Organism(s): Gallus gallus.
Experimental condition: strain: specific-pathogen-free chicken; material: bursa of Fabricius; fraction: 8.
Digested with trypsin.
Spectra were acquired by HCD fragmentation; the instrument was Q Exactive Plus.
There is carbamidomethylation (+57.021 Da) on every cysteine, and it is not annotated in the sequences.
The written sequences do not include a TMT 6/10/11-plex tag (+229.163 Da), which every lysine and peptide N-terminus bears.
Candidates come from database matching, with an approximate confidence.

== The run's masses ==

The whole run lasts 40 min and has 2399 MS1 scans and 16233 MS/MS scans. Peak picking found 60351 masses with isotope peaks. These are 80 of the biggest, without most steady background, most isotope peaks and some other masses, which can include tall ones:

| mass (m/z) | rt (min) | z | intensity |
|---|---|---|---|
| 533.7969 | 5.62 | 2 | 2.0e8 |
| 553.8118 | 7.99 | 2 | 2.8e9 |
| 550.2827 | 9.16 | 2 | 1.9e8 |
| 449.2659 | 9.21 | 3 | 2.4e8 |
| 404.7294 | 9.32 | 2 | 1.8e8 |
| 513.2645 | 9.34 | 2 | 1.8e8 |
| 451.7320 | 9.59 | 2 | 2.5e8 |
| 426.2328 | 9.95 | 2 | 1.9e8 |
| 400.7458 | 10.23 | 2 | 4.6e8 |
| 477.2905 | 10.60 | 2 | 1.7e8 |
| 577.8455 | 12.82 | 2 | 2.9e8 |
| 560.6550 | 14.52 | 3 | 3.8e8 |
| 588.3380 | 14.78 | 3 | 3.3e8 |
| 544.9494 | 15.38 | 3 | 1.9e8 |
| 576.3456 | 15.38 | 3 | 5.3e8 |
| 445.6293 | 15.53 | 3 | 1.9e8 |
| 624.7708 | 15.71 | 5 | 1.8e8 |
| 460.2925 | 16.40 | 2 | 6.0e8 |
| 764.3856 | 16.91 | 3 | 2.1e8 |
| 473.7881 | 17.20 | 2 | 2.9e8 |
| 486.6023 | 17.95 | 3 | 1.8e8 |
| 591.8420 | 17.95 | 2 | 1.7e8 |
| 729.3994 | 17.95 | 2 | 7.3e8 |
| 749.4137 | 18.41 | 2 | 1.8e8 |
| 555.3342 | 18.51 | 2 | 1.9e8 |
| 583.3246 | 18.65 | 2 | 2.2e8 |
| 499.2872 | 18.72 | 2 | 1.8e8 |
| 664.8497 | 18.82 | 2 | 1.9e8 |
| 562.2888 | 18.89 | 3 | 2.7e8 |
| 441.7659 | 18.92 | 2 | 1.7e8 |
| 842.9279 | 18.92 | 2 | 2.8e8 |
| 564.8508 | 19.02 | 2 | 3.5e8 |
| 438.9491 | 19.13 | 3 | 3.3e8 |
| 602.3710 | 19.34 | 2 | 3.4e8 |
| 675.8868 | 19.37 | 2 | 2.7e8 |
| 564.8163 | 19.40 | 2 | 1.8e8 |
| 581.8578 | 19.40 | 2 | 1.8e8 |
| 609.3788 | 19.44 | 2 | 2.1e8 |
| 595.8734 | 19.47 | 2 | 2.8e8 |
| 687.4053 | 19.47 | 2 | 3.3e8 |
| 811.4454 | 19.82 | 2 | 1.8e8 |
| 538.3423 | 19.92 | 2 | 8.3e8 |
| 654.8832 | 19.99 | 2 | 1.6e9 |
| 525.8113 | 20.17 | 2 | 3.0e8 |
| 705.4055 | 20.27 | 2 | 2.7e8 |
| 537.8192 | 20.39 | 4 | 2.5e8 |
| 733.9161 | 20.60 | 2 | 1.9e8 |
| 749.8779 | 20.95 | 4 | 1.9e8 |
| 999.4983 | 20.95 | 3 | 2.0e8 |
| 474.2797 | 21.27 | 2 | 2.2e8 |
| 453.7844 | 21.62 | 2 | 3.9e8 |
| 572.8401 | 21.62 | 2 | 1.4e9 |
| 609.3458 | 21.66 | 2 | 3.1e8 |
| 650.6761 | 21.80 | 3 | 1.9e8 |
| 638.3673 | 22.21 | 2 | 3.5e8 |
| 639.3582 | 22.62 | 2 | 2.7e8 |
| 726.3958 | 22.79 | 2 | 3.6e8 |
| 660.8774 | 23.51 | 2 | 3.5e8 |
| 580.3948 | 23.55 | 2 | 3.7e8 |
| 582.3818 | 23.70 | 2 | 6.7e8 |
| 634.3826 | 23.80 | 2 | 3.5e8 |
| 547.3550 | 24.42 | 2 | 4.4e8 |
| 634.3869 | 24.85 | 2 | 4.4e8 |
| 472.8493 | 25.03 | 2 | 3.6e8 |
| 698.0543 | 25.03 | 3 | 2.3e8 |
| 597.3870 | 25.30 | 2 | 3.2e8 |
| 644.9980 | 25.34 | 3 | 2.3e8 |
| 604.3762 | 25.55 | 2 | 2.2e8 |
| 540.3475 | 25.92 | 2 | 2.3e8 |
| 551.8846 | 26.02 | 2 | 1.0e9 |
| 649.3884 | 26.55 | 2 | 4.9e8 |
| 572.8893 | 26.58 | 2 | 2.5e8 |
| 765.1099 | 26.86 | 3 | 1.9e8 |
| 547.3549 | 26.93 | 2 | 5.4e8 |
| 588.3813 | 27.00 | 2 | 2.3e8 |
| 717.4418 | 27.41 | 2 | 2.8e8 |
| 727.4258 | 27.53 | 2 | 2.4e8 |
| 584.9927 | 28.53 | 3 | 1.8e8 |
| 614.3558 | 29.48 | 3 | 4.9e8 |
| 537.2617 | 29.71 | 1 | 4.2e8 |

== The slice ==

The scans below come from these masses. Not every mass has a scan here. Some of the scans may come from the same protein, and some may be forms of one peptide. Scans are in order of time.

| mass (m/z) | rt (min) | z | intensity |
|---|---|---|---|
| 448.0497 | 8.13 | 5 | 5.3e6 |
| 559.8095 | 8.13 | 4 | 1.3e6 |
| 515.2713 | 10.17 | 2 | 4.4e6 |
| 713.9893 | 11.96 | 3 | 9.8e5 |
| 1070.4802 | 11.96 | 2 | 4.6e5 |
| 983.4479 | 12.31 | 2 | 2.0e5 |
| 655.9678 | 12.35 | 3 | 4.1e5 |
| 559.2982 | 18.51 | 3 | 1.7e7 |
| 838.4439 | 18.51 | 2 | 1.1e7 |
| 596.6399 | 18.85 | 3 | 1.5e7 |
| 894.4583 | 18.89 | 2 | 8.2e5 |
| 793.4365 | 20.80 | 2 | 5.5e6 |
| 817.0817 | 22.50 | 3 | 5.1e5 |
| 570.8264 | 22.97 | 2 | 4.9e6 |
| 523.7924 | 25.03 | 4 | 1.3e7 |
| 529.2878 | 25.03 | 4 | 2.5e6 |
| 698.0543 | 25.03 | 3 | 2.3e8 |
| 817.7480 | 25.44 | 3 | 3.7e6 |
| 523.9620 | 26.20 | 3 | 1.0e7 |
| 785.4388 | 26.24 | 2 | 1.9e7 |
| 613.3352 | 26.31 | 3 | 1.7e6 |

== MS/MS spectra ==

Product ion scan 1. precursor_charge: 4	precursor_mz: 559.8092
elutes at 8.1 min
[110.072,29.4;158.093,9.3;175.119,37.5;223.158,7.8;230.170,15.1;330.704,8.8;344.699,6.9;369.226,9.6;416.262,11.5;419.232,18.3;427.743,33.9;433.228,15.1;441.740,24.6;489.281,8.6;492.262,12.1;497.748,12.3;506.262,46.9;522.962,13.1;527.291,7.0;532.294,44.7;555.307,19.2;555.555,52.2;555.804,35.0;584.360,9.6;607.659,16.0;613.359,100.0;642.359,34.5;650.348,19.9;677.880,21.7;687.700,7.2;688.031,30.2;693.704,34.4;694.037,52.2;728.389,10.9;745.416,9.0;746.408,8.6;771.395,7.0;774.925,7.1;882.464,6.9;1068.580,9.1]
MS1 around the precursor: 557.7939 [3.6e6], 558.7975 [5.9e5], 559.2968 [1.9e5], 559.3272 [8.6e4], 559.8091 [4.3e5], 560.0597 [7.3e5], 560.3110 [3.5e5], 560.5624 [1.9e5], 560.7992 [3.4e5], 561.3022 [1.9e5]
Proposed sequence: RSSQGHEPKEPEQLR
Conf.: firm, 99%
Fragment assignments: 110.072 = imm. H, 158.093 = y1-NH3, 175.119 = y1, 230.170 = intact tag, 344.699 = b4(2+), 416.262 = y3, 433.228 = b6-NH3(2+), 441.740 = b6(2+), 489.281 = b9(3+), 497.748 = b7-NH3(2+), 506.262 = b7(2+), 527.291 = y4-H2O, 532.294 = b10(3+), 555.307 = precursor-H2O(4+), 555.555 = precursor-NH3(4+), 555.804 = precursor-NH3(4+) 13C, 584.360 = int EPK, 607.659 = b12(3+), 613.359 = y8(2+), 642.359 = y5, 650.348 = b13(3+), 677.880 = y9(2+), 728.389 = b5-NH3, 745.416 = b5, 746.408 = y10(2+), 771.395 = y6, 774.925 = y11(2+), 882.464 = b6

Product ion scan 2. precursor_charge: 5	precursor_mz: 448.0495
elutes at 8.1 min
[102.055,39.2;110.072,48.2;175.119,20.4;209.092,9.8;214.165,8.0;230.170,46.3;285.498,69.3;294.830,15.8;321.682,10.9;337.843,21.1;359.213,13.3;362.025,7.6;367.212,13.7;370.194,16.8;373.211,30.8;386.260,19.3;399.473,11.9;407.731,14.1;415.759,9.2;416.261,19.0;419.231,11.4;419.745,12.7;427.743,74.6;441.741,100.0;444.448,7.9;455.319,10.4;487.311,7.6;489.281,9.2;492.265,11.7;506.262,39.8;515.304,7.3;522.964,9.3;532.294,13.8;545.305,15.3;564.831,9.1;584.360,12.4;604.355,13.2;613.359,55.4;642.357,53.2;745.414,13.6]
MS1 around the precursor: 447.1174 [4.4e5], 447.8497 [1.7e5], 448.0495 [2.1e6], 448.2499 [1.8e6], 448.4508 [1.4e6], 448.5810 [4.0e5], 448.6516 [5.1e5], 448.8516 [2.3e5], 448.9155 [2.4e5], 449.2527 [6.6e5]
The same neutral mass as scan 1, in a different charge state and at about the same time. Shared peaks include that scan's b6(2+), b7(2+), b9(3+), b10(3+), y1, y3, y5 and y8(2+).
Proposed sequence: RSSQGHEPKEPEQLR
Conf.: firm, 99%
Fragment assignments: 102.055 = imm. E, 110.072 = imm. H, 175.119 = y1, 230.170 = intact tag, 294.830 = b6(3+), 321.682 = y5(2+), 337.843 = b7(3+), 370.194 = b8(3+), 373.211 = b5(2+), 416.261 = y3, 441.741 = b6(2+), 444.448 = precursor-H2O(5+), 455.319 = int PK, 487.311 = int KE, 489.281 = b9(3+), 506.262 = b7(2+), 532.294 = b10(3+), 545.305 = y4, 564.831 = y7(2+), 584.360 = int EPK, 604.355 = y8-H2O(2+), 613.359 = y8(2+), 642.357 = y5, 745.414 = b5

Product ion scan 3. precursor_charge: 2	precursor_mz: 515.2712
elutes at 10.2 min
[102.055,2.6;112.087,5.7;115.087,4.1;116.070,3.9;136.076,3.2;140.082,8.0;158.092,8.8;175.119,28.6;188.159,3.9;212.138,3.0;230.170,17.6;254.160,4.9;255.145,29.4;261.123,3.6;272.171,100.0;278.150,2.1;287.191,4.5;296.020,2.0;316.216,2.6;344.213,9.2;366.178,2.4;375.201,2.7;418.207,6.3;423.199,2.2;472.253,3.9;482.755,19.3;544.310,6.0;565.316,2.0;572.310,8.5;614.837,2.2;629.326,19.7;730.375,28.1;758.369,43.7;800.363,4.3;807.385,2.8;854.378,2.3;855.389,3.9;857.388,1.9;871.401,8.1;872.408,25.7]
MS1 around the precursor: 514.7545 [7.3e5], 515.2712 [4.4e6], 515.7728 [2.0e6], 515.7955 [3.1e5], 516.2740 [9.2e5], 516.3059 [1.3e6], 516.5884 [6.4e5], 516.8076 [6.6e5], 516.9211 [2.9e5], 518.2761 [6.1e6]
Proposed sequence: GGPMGEPR
Conf.: firm, 99%
Fragment assignments: 102.055 = imm. E, 112.087 = imm. R-NH3, 158.092 = y1-NH3, 175.119 = y1, 230.170 = intact tag, 254.160 = y2-H2O, 255.145 = y2-NH3, 272.171 = y2, 287.191 = b1, 316.216 = a2, 344.213 = b2, 544.310 = a4, 572.310 = b4, 629.326 = b5, 730.375 = a6, 758.369 = b6

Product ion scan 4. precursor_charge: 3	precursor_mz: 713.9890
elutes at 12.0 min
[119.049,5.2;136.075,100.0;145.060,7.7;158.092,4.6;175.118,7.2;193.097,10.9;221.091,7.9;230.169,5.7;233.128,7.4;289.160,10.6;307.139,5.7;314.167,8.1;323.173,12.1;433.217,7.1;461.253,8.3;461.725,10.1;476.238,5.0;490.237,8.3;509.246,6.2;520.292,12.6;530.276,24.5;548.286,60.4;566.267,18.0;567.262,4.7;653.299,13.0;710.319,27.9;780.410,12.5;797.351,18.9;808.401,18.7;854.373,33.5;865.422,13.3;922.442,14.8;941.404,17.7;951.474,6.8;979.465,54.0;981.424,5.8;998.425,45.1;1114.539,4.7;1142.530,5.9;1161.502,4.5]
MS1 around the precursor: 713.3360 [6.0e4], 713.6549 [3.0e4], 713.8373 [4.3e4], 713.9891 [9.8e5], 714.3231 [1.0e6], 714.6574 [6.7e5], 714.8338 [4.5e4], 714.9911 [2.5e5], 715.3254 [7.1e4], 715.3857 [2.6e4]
Proposed sequence: SSGSPYGGGYGSGSGSGGYGGR
Conf.: firm, 99%
Fragment assignments: 136.075 = imm. Y, 145.060 = int SG, 158.092 = y1-NH3, 175.118 = y1, 193.097 = int YG-CO, 221.091 = int YG, 230.169 = intact tag, 289.160 = y3, 461.253 = b3, 509.246 = y5, 520.292 = a4, 530.276 = b4-H2O, 548.286 = b4, 566.267 = y6, 653.299 = y7, 710.319 = y8, 780.410 = a6, 797.351 = y9, 808.401 = b6, 854.373 = y10, 865.422 = b7, 922.442 = b8, 941.404 = y11, 951.474 = a9, 979.465 = b9, 998.425 = y12, 1114.539 = a10, 1142.530 = b10

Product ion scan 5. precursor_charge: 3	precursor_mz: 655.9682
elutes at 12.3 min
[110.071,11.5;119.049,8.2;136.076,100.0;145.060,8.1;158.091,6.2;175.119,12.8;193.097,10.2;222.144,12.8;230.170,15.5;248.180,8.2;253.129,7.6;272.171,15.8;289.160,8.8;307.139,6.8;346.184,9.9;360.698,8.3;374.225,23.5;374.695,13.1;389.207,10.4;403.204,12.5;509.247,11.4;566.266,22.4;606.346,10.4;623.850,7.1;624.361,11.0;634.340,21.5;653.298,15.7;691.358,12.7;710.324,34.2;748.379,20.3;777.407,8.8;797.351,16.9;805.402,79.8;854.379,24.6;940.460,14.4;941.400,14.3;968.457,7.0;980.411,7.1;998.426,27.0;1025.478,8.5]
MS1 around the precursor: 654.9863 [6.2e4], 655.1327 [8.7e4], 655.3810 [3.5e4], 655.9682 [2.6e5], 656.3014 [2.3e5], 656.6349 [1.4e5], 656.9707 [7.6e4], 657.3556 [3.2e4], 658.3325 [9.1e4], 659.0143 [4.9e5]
Compared with scan 4, the neutral mass is about 174.06 Da lighter. Recurring here: that scan's y5, y6, y7, y8, y9, y10, y11 and y12. Moved by the same mass: that scan's b4 to 374.225 (b2 here), b6 to 634.340 (b4 here), b7 to 691.358 (b5 here), b8 to 748.379 (b6 here), b9 to 805.402 (b7 here).
Proposed sequence: GSPYGGGYGSGSGSGGYGGR
Conf.: firm, 99%
Fragment assignments: 136.076 = imm. Y, 145.060 = int GS, 158.091 = y1-NH3, 175.119 = y1, 230.170 = intact tag, 289.160 = y3, 374.225 = b2, 509.247 = y5, 566.266 = y6, 606.346 = a4, 634.340 = b4, 653.298 = y7, 691.358 = b5, 710.324 = y8, 748.379 = b6, 777.407 = a7, 797.351 = y9, 805.402 = b7, 854.379 = y10, 941.400 = y11, 968.457 = b8, 980.411 = y12-H2O, 998.426 = y12, 1025.478 = b9

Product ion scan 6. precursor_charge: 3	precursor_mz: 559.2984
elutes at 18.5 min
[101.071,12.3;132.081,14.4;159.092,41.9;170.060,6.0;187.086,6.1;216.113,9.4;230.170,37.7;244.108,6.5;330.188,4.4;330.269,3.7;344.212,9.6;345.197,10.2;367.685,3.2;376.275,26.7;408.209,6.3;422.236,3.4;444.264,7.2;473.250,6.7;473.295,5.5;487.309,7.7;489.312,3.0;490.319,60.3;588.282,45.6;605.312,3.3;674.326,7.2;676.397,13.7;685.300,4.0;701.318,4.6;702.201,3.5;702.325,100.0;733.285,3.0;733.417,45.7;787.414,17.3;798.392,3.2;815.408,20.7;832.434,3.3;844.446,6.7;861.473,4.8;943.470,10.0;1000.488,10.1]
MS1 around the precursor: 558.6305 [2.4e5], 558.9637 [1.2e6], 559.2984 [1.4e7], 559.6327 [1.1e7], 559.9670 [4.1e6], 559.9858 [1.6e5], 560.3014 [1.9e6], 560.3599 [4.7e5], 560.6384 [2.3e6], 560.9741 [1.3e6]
Proposed sequence: NEDNLQGWNK
Conf.: firm, 99%
Fragment assignments: 101.071 = imm. Q, 159.092 = imm. W, 216.113 = int GW-CO, 230.170 = intact tag, 244.108 = int GW, 330.188 = y3-NH3(2+), 344.212 = b1, 376.275 = y1, 473.250 = b2, 473.295 = y2-NH3, 490.319 = y2, 588.282 = b3, 674.326 = a4, 676.397 = y3, 685.300 = b4-NH3, 702.325 = b4, 733.417 = y4, 787.414 = a5, 815.408 = b5, 844.446 = y5-NH3, 861.473 = y5, 943.470 = b6, 1000.488 = b7

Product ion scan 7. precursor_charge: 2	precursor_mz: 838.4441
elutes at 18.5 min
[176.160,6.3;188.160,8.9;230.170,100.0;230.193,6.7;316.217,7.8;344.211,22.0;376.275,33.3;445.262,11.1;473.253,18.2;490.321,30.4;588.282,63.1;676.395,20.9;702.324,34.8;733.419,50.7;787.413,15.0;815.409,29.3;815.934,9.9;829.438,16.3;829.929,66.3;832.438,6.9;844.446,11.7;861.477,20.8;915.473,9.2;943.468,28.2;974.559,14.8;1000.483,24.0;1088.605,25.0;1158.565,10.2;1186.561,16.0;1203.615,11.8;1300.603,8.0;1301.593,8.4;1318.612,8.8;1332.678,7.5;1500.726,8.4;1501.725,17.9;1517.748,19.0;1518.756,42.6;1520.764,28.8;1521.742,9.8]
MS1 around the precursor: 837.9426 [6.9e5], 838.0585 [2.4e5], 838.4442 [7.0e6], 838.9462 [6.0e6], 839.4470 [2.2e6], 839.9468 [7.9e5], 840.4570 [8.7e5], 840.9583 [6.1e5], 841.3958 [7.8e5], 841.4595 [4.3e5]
The same neutral mass as scan 6, in a different charge state and at about the same time. Recurring here: that scan's b5, b6, b7, y1, y2, y3, y4 and y5.
Proposed sequence: NEDNLQGWNK
Conf.: firm, 99%
Fragment assignments: 230.170 = intact tag, 316.217 = a1, 344.211 = b1, 376.275 = y1, 445.262 = a2, 473.253 = b2, 490.321 = y2, 588.282 = b3, 676.395 = y3, 702.324 = b4, 733.419 = y4, 787.413 = a5, 815.409 = b5, 829.438 = precursor-H2O(2+), 829.929 = precursor-NH3(2+), 844.446 = y5-NH3, 861.477 = y5, 915.473 = a6, 943.468 = b6, 974.559 = y6, 1000.483 = b7, 1088.605 = y7, 1158.565 = a8, 1186.561 = b8, 1203.615 = y8, 1300.603 = b9, 1332.678 = y9

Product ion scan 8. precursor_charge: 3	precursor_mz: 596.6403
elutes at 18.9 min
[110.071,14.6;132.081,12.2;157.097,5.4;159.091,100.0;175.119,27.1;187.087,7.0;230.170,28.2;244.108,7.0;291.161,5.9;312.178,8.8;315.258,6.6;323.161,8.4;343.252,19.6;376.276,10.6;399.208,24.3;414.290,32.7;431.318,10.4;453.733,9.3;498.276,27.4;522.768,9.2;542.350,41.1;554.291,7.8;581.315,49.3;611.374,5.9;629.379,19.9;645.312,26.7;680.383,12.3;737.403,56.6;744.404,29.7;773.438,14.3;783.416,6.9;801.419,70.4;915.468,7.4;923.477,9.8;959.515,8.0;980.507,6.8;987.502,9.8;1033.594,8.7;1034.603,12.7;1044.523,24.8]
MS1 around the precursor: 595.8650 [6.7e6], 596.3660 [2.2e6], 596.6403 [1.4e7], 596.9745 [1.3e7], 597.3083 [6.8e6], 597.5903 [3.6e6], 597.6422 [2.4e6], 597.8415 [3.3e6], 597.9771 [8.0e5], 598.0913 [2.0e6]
Proposed sequence: LAQSN[Deamidated]GWGVM[Oxidation]VSHR
Conf.: firm, 99%
Fragment assignments: 110.071 = imm. H, 157.097 = int GV, 159.091 = imm. W, 175.119 = y1, 230.170 = intact tag, 244.108 = int GW, 291.161 = y5-CH4SO(2+), 312.178 = y2, 315.258 = a1, 323.161 = y5(2+), 343.252 = b1, 399.208 = y3, 414.290 = b2, 498.276 = y4, 542.350 = b3, 581.315 = y5-CH4SO, 611.374 = b4-H2O, 629.379 = b4, 645.312 = y5, 680.383 = y6-CH4SO, 737.403 = y7-CH4SO, 744.404 = b5, 773.438 = a6, 783.416 = b6-H2O, 801.419 = b6, 923.477 = y8-CH4SO, 959.515 = a7, 980.507 = y9-CH4SO, 987.502 = b7, 1044.523 = b8

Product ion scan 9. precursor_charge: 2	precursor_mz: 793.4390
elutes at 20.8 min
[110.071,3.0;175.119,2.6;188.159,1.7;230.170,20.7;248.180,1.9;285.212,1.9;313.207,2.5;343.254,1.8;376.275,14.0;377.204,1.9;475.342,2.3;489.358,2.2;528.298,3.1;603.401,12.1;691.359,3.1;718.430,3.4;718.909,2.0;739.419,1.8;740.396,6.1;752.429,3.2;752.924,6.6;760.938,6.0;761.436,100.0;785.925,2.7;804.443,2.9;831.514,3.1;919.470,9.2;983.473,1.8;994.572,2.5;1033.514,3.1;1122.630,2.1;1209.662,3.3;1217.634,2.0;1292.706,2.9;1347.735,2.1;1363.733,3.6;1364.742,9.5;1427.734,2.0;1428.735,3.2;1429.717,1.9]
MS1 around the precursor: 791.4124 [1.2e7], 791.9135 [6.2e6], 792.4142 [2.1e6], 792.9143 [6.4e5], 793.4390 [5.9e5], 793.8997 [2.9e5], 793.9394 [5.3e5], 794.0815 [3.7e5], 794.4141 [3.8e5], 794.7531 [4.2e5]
Proposed sequence: M[Oxidation]SQYLDNLK
Conf.: firm, 99%
Fragment assignments: 230.170 = intact tag, 376.275 = y1, 377.204 = b1, 489.358 = y2, 528.298 = b3-CH4SO, 603.401 = y3, 691.359 = b4-CH4SO, 718.430 = y4, 761.436 = precursor-CH4SO(2+), 804.443 = b5-CH4SO, 831.514 = y5, 919.470 = b6-CH4SO, 983.473 = b6, 994.572 = y6, 1033.514 = b7-CH4SO, 1122.630 = y7, 1209.662 = y8

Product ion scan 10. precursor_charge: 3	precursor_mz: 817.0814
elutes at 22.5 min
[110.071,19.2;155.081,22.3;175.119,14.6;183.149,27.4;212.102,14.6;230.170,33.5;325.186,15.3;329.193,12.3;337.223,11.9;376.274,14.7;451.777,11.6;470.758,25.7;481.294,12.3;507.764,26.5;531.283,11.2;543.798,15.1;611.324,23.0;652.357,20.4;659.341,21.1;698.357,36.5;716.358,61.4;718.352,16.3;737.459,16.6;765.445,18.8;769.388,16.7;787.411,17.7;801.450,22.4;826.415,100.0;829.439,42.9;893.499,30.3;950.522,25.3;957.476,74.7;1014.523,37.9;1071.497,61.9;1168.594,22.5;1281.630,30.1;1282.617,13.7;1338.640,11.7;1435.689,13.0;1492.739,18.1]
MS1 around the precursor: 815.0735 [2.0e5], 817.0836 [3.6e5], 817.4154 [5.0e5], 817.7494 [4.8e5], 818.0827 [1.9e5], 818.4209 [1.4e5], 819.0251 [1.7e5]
Proposed sequence: GPM[Oxidation]AGGIQGPGPLNMGASGPQGPR
Conf.: firm, 99%
Fragment assignments: 155.081 = int GP, 175.119 = y1, 212.102 = int GPG, 230.170 = intact tag, 325.186 = int PLN, 329.193 = y3, 531.283 = b3, 611.324 = y6, 652.357 = b6-CH4SO, 659.341 = b5, 698.357 = y7, 716.358 = b6, 718.352 = y15(2+), 765.445 = b7-CH4SO, 769.388 = y8, 801.450 = a7, 826.415 = y9, 829.439 = b7, 893.499 = b8-CH4SO, 950.522 = b9-CH4SO, 1014.523 = b9, 1071.497 = y11, 1168.594 = b11, 1281.630 = y13, 1338.640 = y14, 1435.689 = y15, 1492.739 = y16

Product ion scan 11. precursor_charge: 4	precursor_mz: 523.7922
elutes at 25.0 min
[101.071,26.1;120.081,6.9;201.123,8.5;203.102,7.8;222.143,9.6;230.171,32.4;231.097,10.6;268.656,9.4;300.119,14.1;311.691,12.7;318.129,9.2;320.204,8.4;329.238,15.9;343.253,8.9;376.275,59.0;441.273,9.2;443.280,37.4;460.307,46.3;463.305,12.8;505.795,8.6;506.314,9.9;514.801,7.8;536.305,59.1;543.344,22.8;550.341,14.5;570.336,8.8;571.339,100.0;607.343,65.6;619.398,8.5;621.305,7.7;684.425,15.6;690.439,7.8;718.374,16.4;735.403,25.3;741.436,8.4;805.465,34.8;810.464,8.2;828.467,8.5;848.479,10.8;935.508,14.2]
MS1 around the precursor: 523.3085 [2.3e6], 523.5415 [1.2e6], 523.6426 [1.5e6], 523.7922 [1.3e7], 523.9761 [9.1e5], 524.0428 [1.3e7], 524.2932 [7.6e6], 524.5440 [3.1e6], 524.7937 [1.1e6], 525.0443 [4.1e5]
Proposed sequence: VNQIGSVTESLQACK
Conf.: fair, 70%
Could also be: VNQIGSVTESIQACK (speculative, 30%)
Fragment assignments, assuming the first: 101.071 = imm. Q, 201.123 = int VT, 203.102 = int TE-CO, 230.171 = intact tag, 231.097 = int TE, 268.656 = y2(2+), 300.119 = int TES-H2O, 318.129 = int TES, 329.238 = b1, 376.275 = y1, 443.280 = b2, 536.305 = y2, 543.344 = a3, 571.339 = b3, 607.343 = y3, 684.425 = b4, 718.374 = y4-NH3, 735.403 = y4, 741.436 = b5, 810.464 = b6-H2O, 828.467 = b6, 848.479 = y5, 935.508 = y6
Looks chimeric with: LYLADVNSSK/3 at m/z 523.31, with 463.305 = y2, 506.314 = b2, 550.341 = y3, 619.398 = b3, 690.439 = b4, 805.465 = b5

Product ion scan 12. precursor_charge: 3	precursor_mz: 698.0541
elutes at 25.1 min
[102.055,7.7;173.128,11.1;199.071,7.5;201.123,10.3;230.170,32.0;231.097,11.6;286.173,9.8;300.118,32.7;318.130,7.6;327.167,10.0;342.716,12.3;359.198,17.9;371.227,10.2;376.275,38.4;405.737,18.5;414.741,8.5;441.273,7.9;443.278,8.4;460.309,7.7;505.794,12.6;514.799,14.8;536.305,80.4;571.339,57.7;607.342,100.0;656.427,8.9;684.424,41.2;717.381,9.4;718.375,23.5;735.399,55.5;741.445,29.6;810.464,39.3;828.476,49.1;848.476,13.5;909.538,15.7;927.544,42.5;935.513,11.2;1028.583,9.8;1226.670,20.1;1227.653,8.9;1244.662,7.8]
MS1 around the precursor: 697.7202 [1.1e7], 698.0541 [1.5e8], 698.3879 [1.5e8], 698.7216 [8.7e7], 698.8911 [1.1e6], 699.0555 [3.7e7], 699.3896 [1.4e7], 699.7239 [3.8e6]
Proposed sequence: VNQIGSVTESLQACK
Conf.: fair, 70%
Could also be: VNQIGSVTESIQACK (speculative, 30%)
Fragment assignments, assuming the first: 102.055 = imm. E, 173.128 = int VT-CO, 201.123 = int VT, 230.170 = intact tag, 231.097 = int TE, 300.118 = int TES-H2O, 318.130 = int TES, 376.275 = y1, 443.278 = b2, 536.305 = y2, 571.339 = b3, 607.342 = y3, 656.427 = a4, 684.424 = b4, 718.375 = y4-NH3, 735.399 = y4, 741.445 = b5, 810.464 = b6-H2O, 828.476 = b6, 848.476 = y5, 909.538 = b7-H2O, 927.544 = b7, 935.513 = y6, 1028.583 = b8, 1244.662 = b10

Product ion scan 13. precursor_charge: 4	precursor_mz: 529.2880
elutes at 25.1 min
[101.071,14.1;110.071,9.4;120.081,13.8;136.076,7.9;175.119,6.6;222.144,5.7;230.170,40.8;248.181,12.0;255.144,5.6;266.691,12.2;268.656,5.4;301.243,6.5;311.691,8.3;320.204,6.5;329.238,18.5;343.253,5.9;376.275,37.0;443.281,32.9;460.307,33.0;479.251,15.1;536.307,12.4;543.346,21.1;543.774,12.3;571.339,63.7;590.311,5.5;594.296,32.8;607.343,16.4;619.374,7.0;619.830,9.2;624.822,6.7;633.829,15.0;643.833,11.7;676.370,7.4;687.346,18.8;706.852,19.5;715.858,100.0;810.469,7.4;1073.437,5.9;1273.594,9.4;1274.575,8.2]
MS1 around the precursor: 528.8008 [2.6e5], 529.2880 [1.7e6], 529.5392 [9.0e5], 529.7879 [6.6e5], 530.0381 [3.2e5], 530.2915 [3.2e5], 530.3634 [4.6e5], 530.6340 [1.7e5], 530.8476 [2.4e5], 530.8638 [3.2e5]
Proposed sequence: VNQIGSVTESLQACK with a sodium ion in place of a proton (+21.982 Da) (unlocalised)
Conf.: good, 85%
Could also be: VNQIGSVTESIQACK and a sodium ion in place of a proton (+21.982 Da), position not fixed by the fragments (speculative, 5%)
Fragment assignments, assuming the first: 101.071 = imm. Q, 230.170 = intact tag, 268.656 = y2(2+), 301.243 = a1, 329.238 = b1, 376.275 = y1, 443.281 = b2, 536.307 = y2, 543.346 = a3, 543.774 = y7(2+), 571.339 = b3, 590.311 = y3-NH3, 594.296 = y8(2+), 607.343 = y3, 643.833 = y9(2+), 687.346 = y10(2+), 706.852 = y11-H2O(2+), 715.858 = y11(2+), 810.469 = b6-H2O

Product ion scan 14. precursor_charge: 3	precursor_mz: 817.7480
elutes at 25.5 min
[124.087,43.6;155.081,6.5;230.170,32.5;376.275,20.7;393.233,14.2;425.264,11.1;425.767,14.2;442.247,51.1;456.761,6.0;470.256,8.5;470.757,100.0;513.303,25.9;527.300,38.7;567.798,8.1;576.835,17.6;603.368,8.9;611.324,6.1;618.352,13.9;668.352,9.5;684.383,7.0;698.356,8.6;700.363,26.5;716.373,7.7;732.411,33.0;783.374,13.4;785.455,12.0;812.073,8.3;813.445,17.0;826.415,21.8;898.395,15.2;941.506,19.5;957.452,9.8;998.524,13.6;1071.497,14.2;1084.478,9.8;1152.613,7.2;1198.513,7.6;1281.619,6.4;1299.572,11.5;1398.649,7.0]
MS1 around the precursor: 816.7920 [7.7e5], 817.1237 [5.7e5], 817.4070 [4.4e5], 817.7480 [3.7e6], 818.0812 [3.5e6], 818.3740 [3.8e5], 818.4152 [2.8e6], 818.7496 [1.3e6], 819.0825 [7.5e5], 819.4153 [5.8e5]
Proposed sequence: GPMAGGIQGP[Oxidation]GPLNMGASGPQGPR picked at isotope +2
Conf.: fair, 80%
Could also be: GPMAGGIQGPGP[Oxidation]LNMGASGPQGPR picked at isotope +2 (speculative, 10%)
Fragment assignments, assuming the first: 230.170 = intact tag, 611.324 = y6, 698.356 = y7, 700.363 = b6, 785.455 = a7, 813.445 = b7, 826.415 = y9, 941.506 = b8, 957.452 = y10, 998.524 = b9, 1071.497 = y11

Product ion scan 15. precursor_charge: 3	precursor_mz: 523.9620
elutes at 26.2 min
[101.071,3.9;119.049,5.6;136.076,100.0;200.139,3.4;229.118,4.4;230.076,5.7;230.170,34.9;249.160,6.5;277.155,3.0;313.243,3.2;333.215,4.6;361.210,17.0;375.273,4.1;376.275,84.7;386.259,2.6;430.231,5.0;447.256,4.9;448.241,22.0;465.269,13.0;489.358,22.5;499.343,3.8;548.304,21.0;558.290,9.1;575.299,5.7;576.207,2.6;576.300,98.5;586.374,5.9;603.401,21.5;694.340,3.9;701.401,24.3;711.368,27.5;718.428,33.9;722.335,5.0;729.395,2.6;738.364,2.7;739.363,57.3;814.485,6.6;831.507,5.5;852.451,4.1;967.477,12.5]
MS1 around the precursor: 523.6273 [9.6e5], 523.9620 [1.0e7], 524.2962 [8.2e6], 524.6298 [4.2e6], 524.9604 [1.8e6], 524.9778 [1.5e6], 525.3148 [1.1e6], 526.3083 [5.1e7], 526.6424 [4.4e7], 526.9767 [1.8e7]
Relative to scan 9, this peptide measures about 16.00 Da lighter. The peaks in common include scan 9's y1, y2, y3, y4 and y5. Shifted by that mass: scan 9's b1 to 361.210, b6 to 967.477.
Proposed sequence: MSQYLDNLK
Conf.: firm, 99%
Fragment assignments: 101.071 = imm. Q, 136.076 = imm. Y, 229.118 = int LD, 230.076 = int DN, 230.170 = intact tag, 249.160 = int YL-CO, 277.155 = int YL, 333.215 = a1, 361.210 = b1, 376.275 = y1, 430.231 = b2-H2O, 448.241 = b2, 489.358 = y2, 548.304 = a3, 558.290 = b3-H2O, 576.300 = b3, 586.374 = y3-NH3, 603.401 = y3, 701.401 = y4-NH3, 711.368 = a4, 718.428 = y4, 722.335 = b4-NH3, 739.363 = b4, 814.485 = y5-NH3, 831.507 = y5, 852.451 = b5, 967.477 = b6

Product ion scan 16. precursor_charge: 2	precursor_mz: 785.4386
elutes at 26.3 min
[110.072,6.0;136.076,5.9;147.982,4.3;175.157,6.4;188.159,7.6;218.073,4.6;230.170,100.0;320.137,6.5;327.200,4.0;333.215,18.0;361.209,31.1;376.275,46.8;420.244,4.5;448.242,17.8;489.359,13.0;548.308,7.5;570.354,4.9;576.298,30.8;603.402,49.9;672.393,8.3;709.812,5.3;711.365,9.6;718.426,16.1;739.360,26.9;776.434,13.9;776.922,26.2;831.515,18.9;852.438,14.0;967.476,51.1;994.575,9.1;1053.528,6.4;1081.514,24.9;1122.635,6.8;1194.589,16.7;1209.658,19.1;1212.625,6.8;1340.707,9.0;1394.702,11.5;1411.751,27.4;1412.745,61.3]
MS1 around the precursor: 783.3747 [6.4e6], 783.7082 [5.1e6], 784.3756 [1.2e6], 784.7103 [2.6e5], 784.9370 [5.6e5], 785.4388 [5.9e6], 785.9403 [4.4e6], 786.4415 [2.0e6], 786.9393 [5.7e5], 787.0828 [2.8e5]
Same neutral mass as scan 15, at another charge and at about the same time. The peaks in common include scan 15's b4, b5, b6, y1, y2, y3, y4 and y5.
Proposed sequence: MSQYLDNLK
Conf.: firm, 99%
Fragment assignments: 136.076 = imm. Y, 230.170 = intact tag, 333.215 = a1, 361.209 = b1, 376.275 = y1, 420.244 = a2, 448.242 = b2, 489.359 = y2, 548.308 = a3, 576.298 = b3, 603.402 = y3, 711.365 = a4, 718.426 = y4, 739.360 = b4, 776.434 = precursor-H2O(2+), 776.922 = precursor-NH3(2+), 831.515 = y5, 852.438 = b5, 967.476 = b6, 994.575 = y6, 1081.514 = b7, 1122.635 = y7, 1194.589 = b8, 1209.658 = y8

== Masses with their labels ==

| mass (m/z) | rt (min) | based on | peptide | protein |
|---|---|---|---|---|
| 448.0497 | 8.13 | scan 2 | RSSQGHEPKEPEQLR | HNRNPA3 |
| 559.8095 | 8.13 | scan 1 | RSSQGHEPKEPEQLR | HNRNPA3 |
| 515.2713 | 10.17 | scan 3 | GGPMGEPR | CSTF2 |
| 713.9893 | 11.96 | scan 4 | SSGSPYGGGYGSGSGSGGYGGR | HNRNPA3 |
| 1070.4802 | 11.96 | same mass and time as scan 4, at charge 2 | SSGSPYGGGYGSGSGSGGYGGR | HNRNPA3 |
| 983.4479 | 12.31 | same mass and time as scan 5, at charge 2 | GSPYGGGYGSGSGSGGYGGR | HNRNPA3 |
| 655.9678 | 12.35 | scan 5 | GSPYGGGYGSGSGSGGYGGR | HNRNPA3 |
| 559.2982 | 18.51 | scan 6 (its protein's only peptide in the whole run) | NEDNLQGWNK | CMPK (rests on one peptide) |
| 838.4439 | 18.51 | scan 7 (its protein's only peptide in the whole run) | NEDNLQGWNK | CMPK (rests on one peptide) |
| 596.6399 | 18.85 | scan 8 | LAQSN[Deamidated]GWGVM[Oxidation]VSHR | ENO1 |
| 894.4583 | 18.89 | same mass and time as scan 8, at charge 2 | LAQSN[Deamidated]GWGVM[Oxidation]VSHR | ENO1 |
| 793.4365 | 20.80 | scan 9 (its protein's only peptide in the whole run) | M[Oxidation]SQYLDNLK | A4GALT (rests on one peptide) |
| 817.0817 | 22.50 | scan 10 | GPM[Oxidation]AGGIQGPGPLNMGASGPQGPR | CSTF2 |
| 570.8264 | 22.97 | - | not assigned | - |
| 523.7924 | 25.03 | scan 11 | VNQIGSVTESLQACK (I or L uncertain) | ENO1 (or a close relative) |
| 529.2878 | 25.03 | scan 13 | VNQIGSVTESLQACK with a sodium ion in place of a proton (+21.982 Da) (unlocalised) | ENO1 (or a close relative) |
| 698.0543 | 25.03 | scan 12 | VNQIGSVTESLQACK (I or L uncertain) | ENO1 (or a close relative) |
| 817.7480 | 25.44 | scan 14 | GPMAGGIQGP[Oxidation]GPLNMGASGPQGPR picked at isotope +2 (site uncertain) | CSTF2 |
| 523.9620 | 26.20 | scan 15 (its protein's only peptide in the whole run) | MSQYLDNLK | A4GALT (rests on one peptide) |
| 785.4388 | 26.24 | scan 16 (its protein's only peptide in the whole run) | MSQYLDNLK | A4GALT (rests on one peptide) |
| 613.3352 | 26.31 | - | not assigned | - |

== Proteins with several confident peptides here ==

- Scans 1, 2, 4 and 5: 3 peptides of Heterogeneous nuclear ribonucleoprotein A3 (HNRNPA3, A0A8V0ZQZ3). These scans cover residues 19-33 and 360-381 of its 383 residues.
- Scans 3, 10 and 14: 2 peptides of Cleavage stimulation factor subunit 2 (CSTF2, A0A8V0YX48). These scans cover residues 397-404 and 487-510 of its 593 residues.
- Scans 8, 11, 12 and 13: 2 peptides of Alpha-enolase (ENO1, P51913). These scans cover residues 344-372 of its 434 residues. 1 of the peptides could also come from a close relative.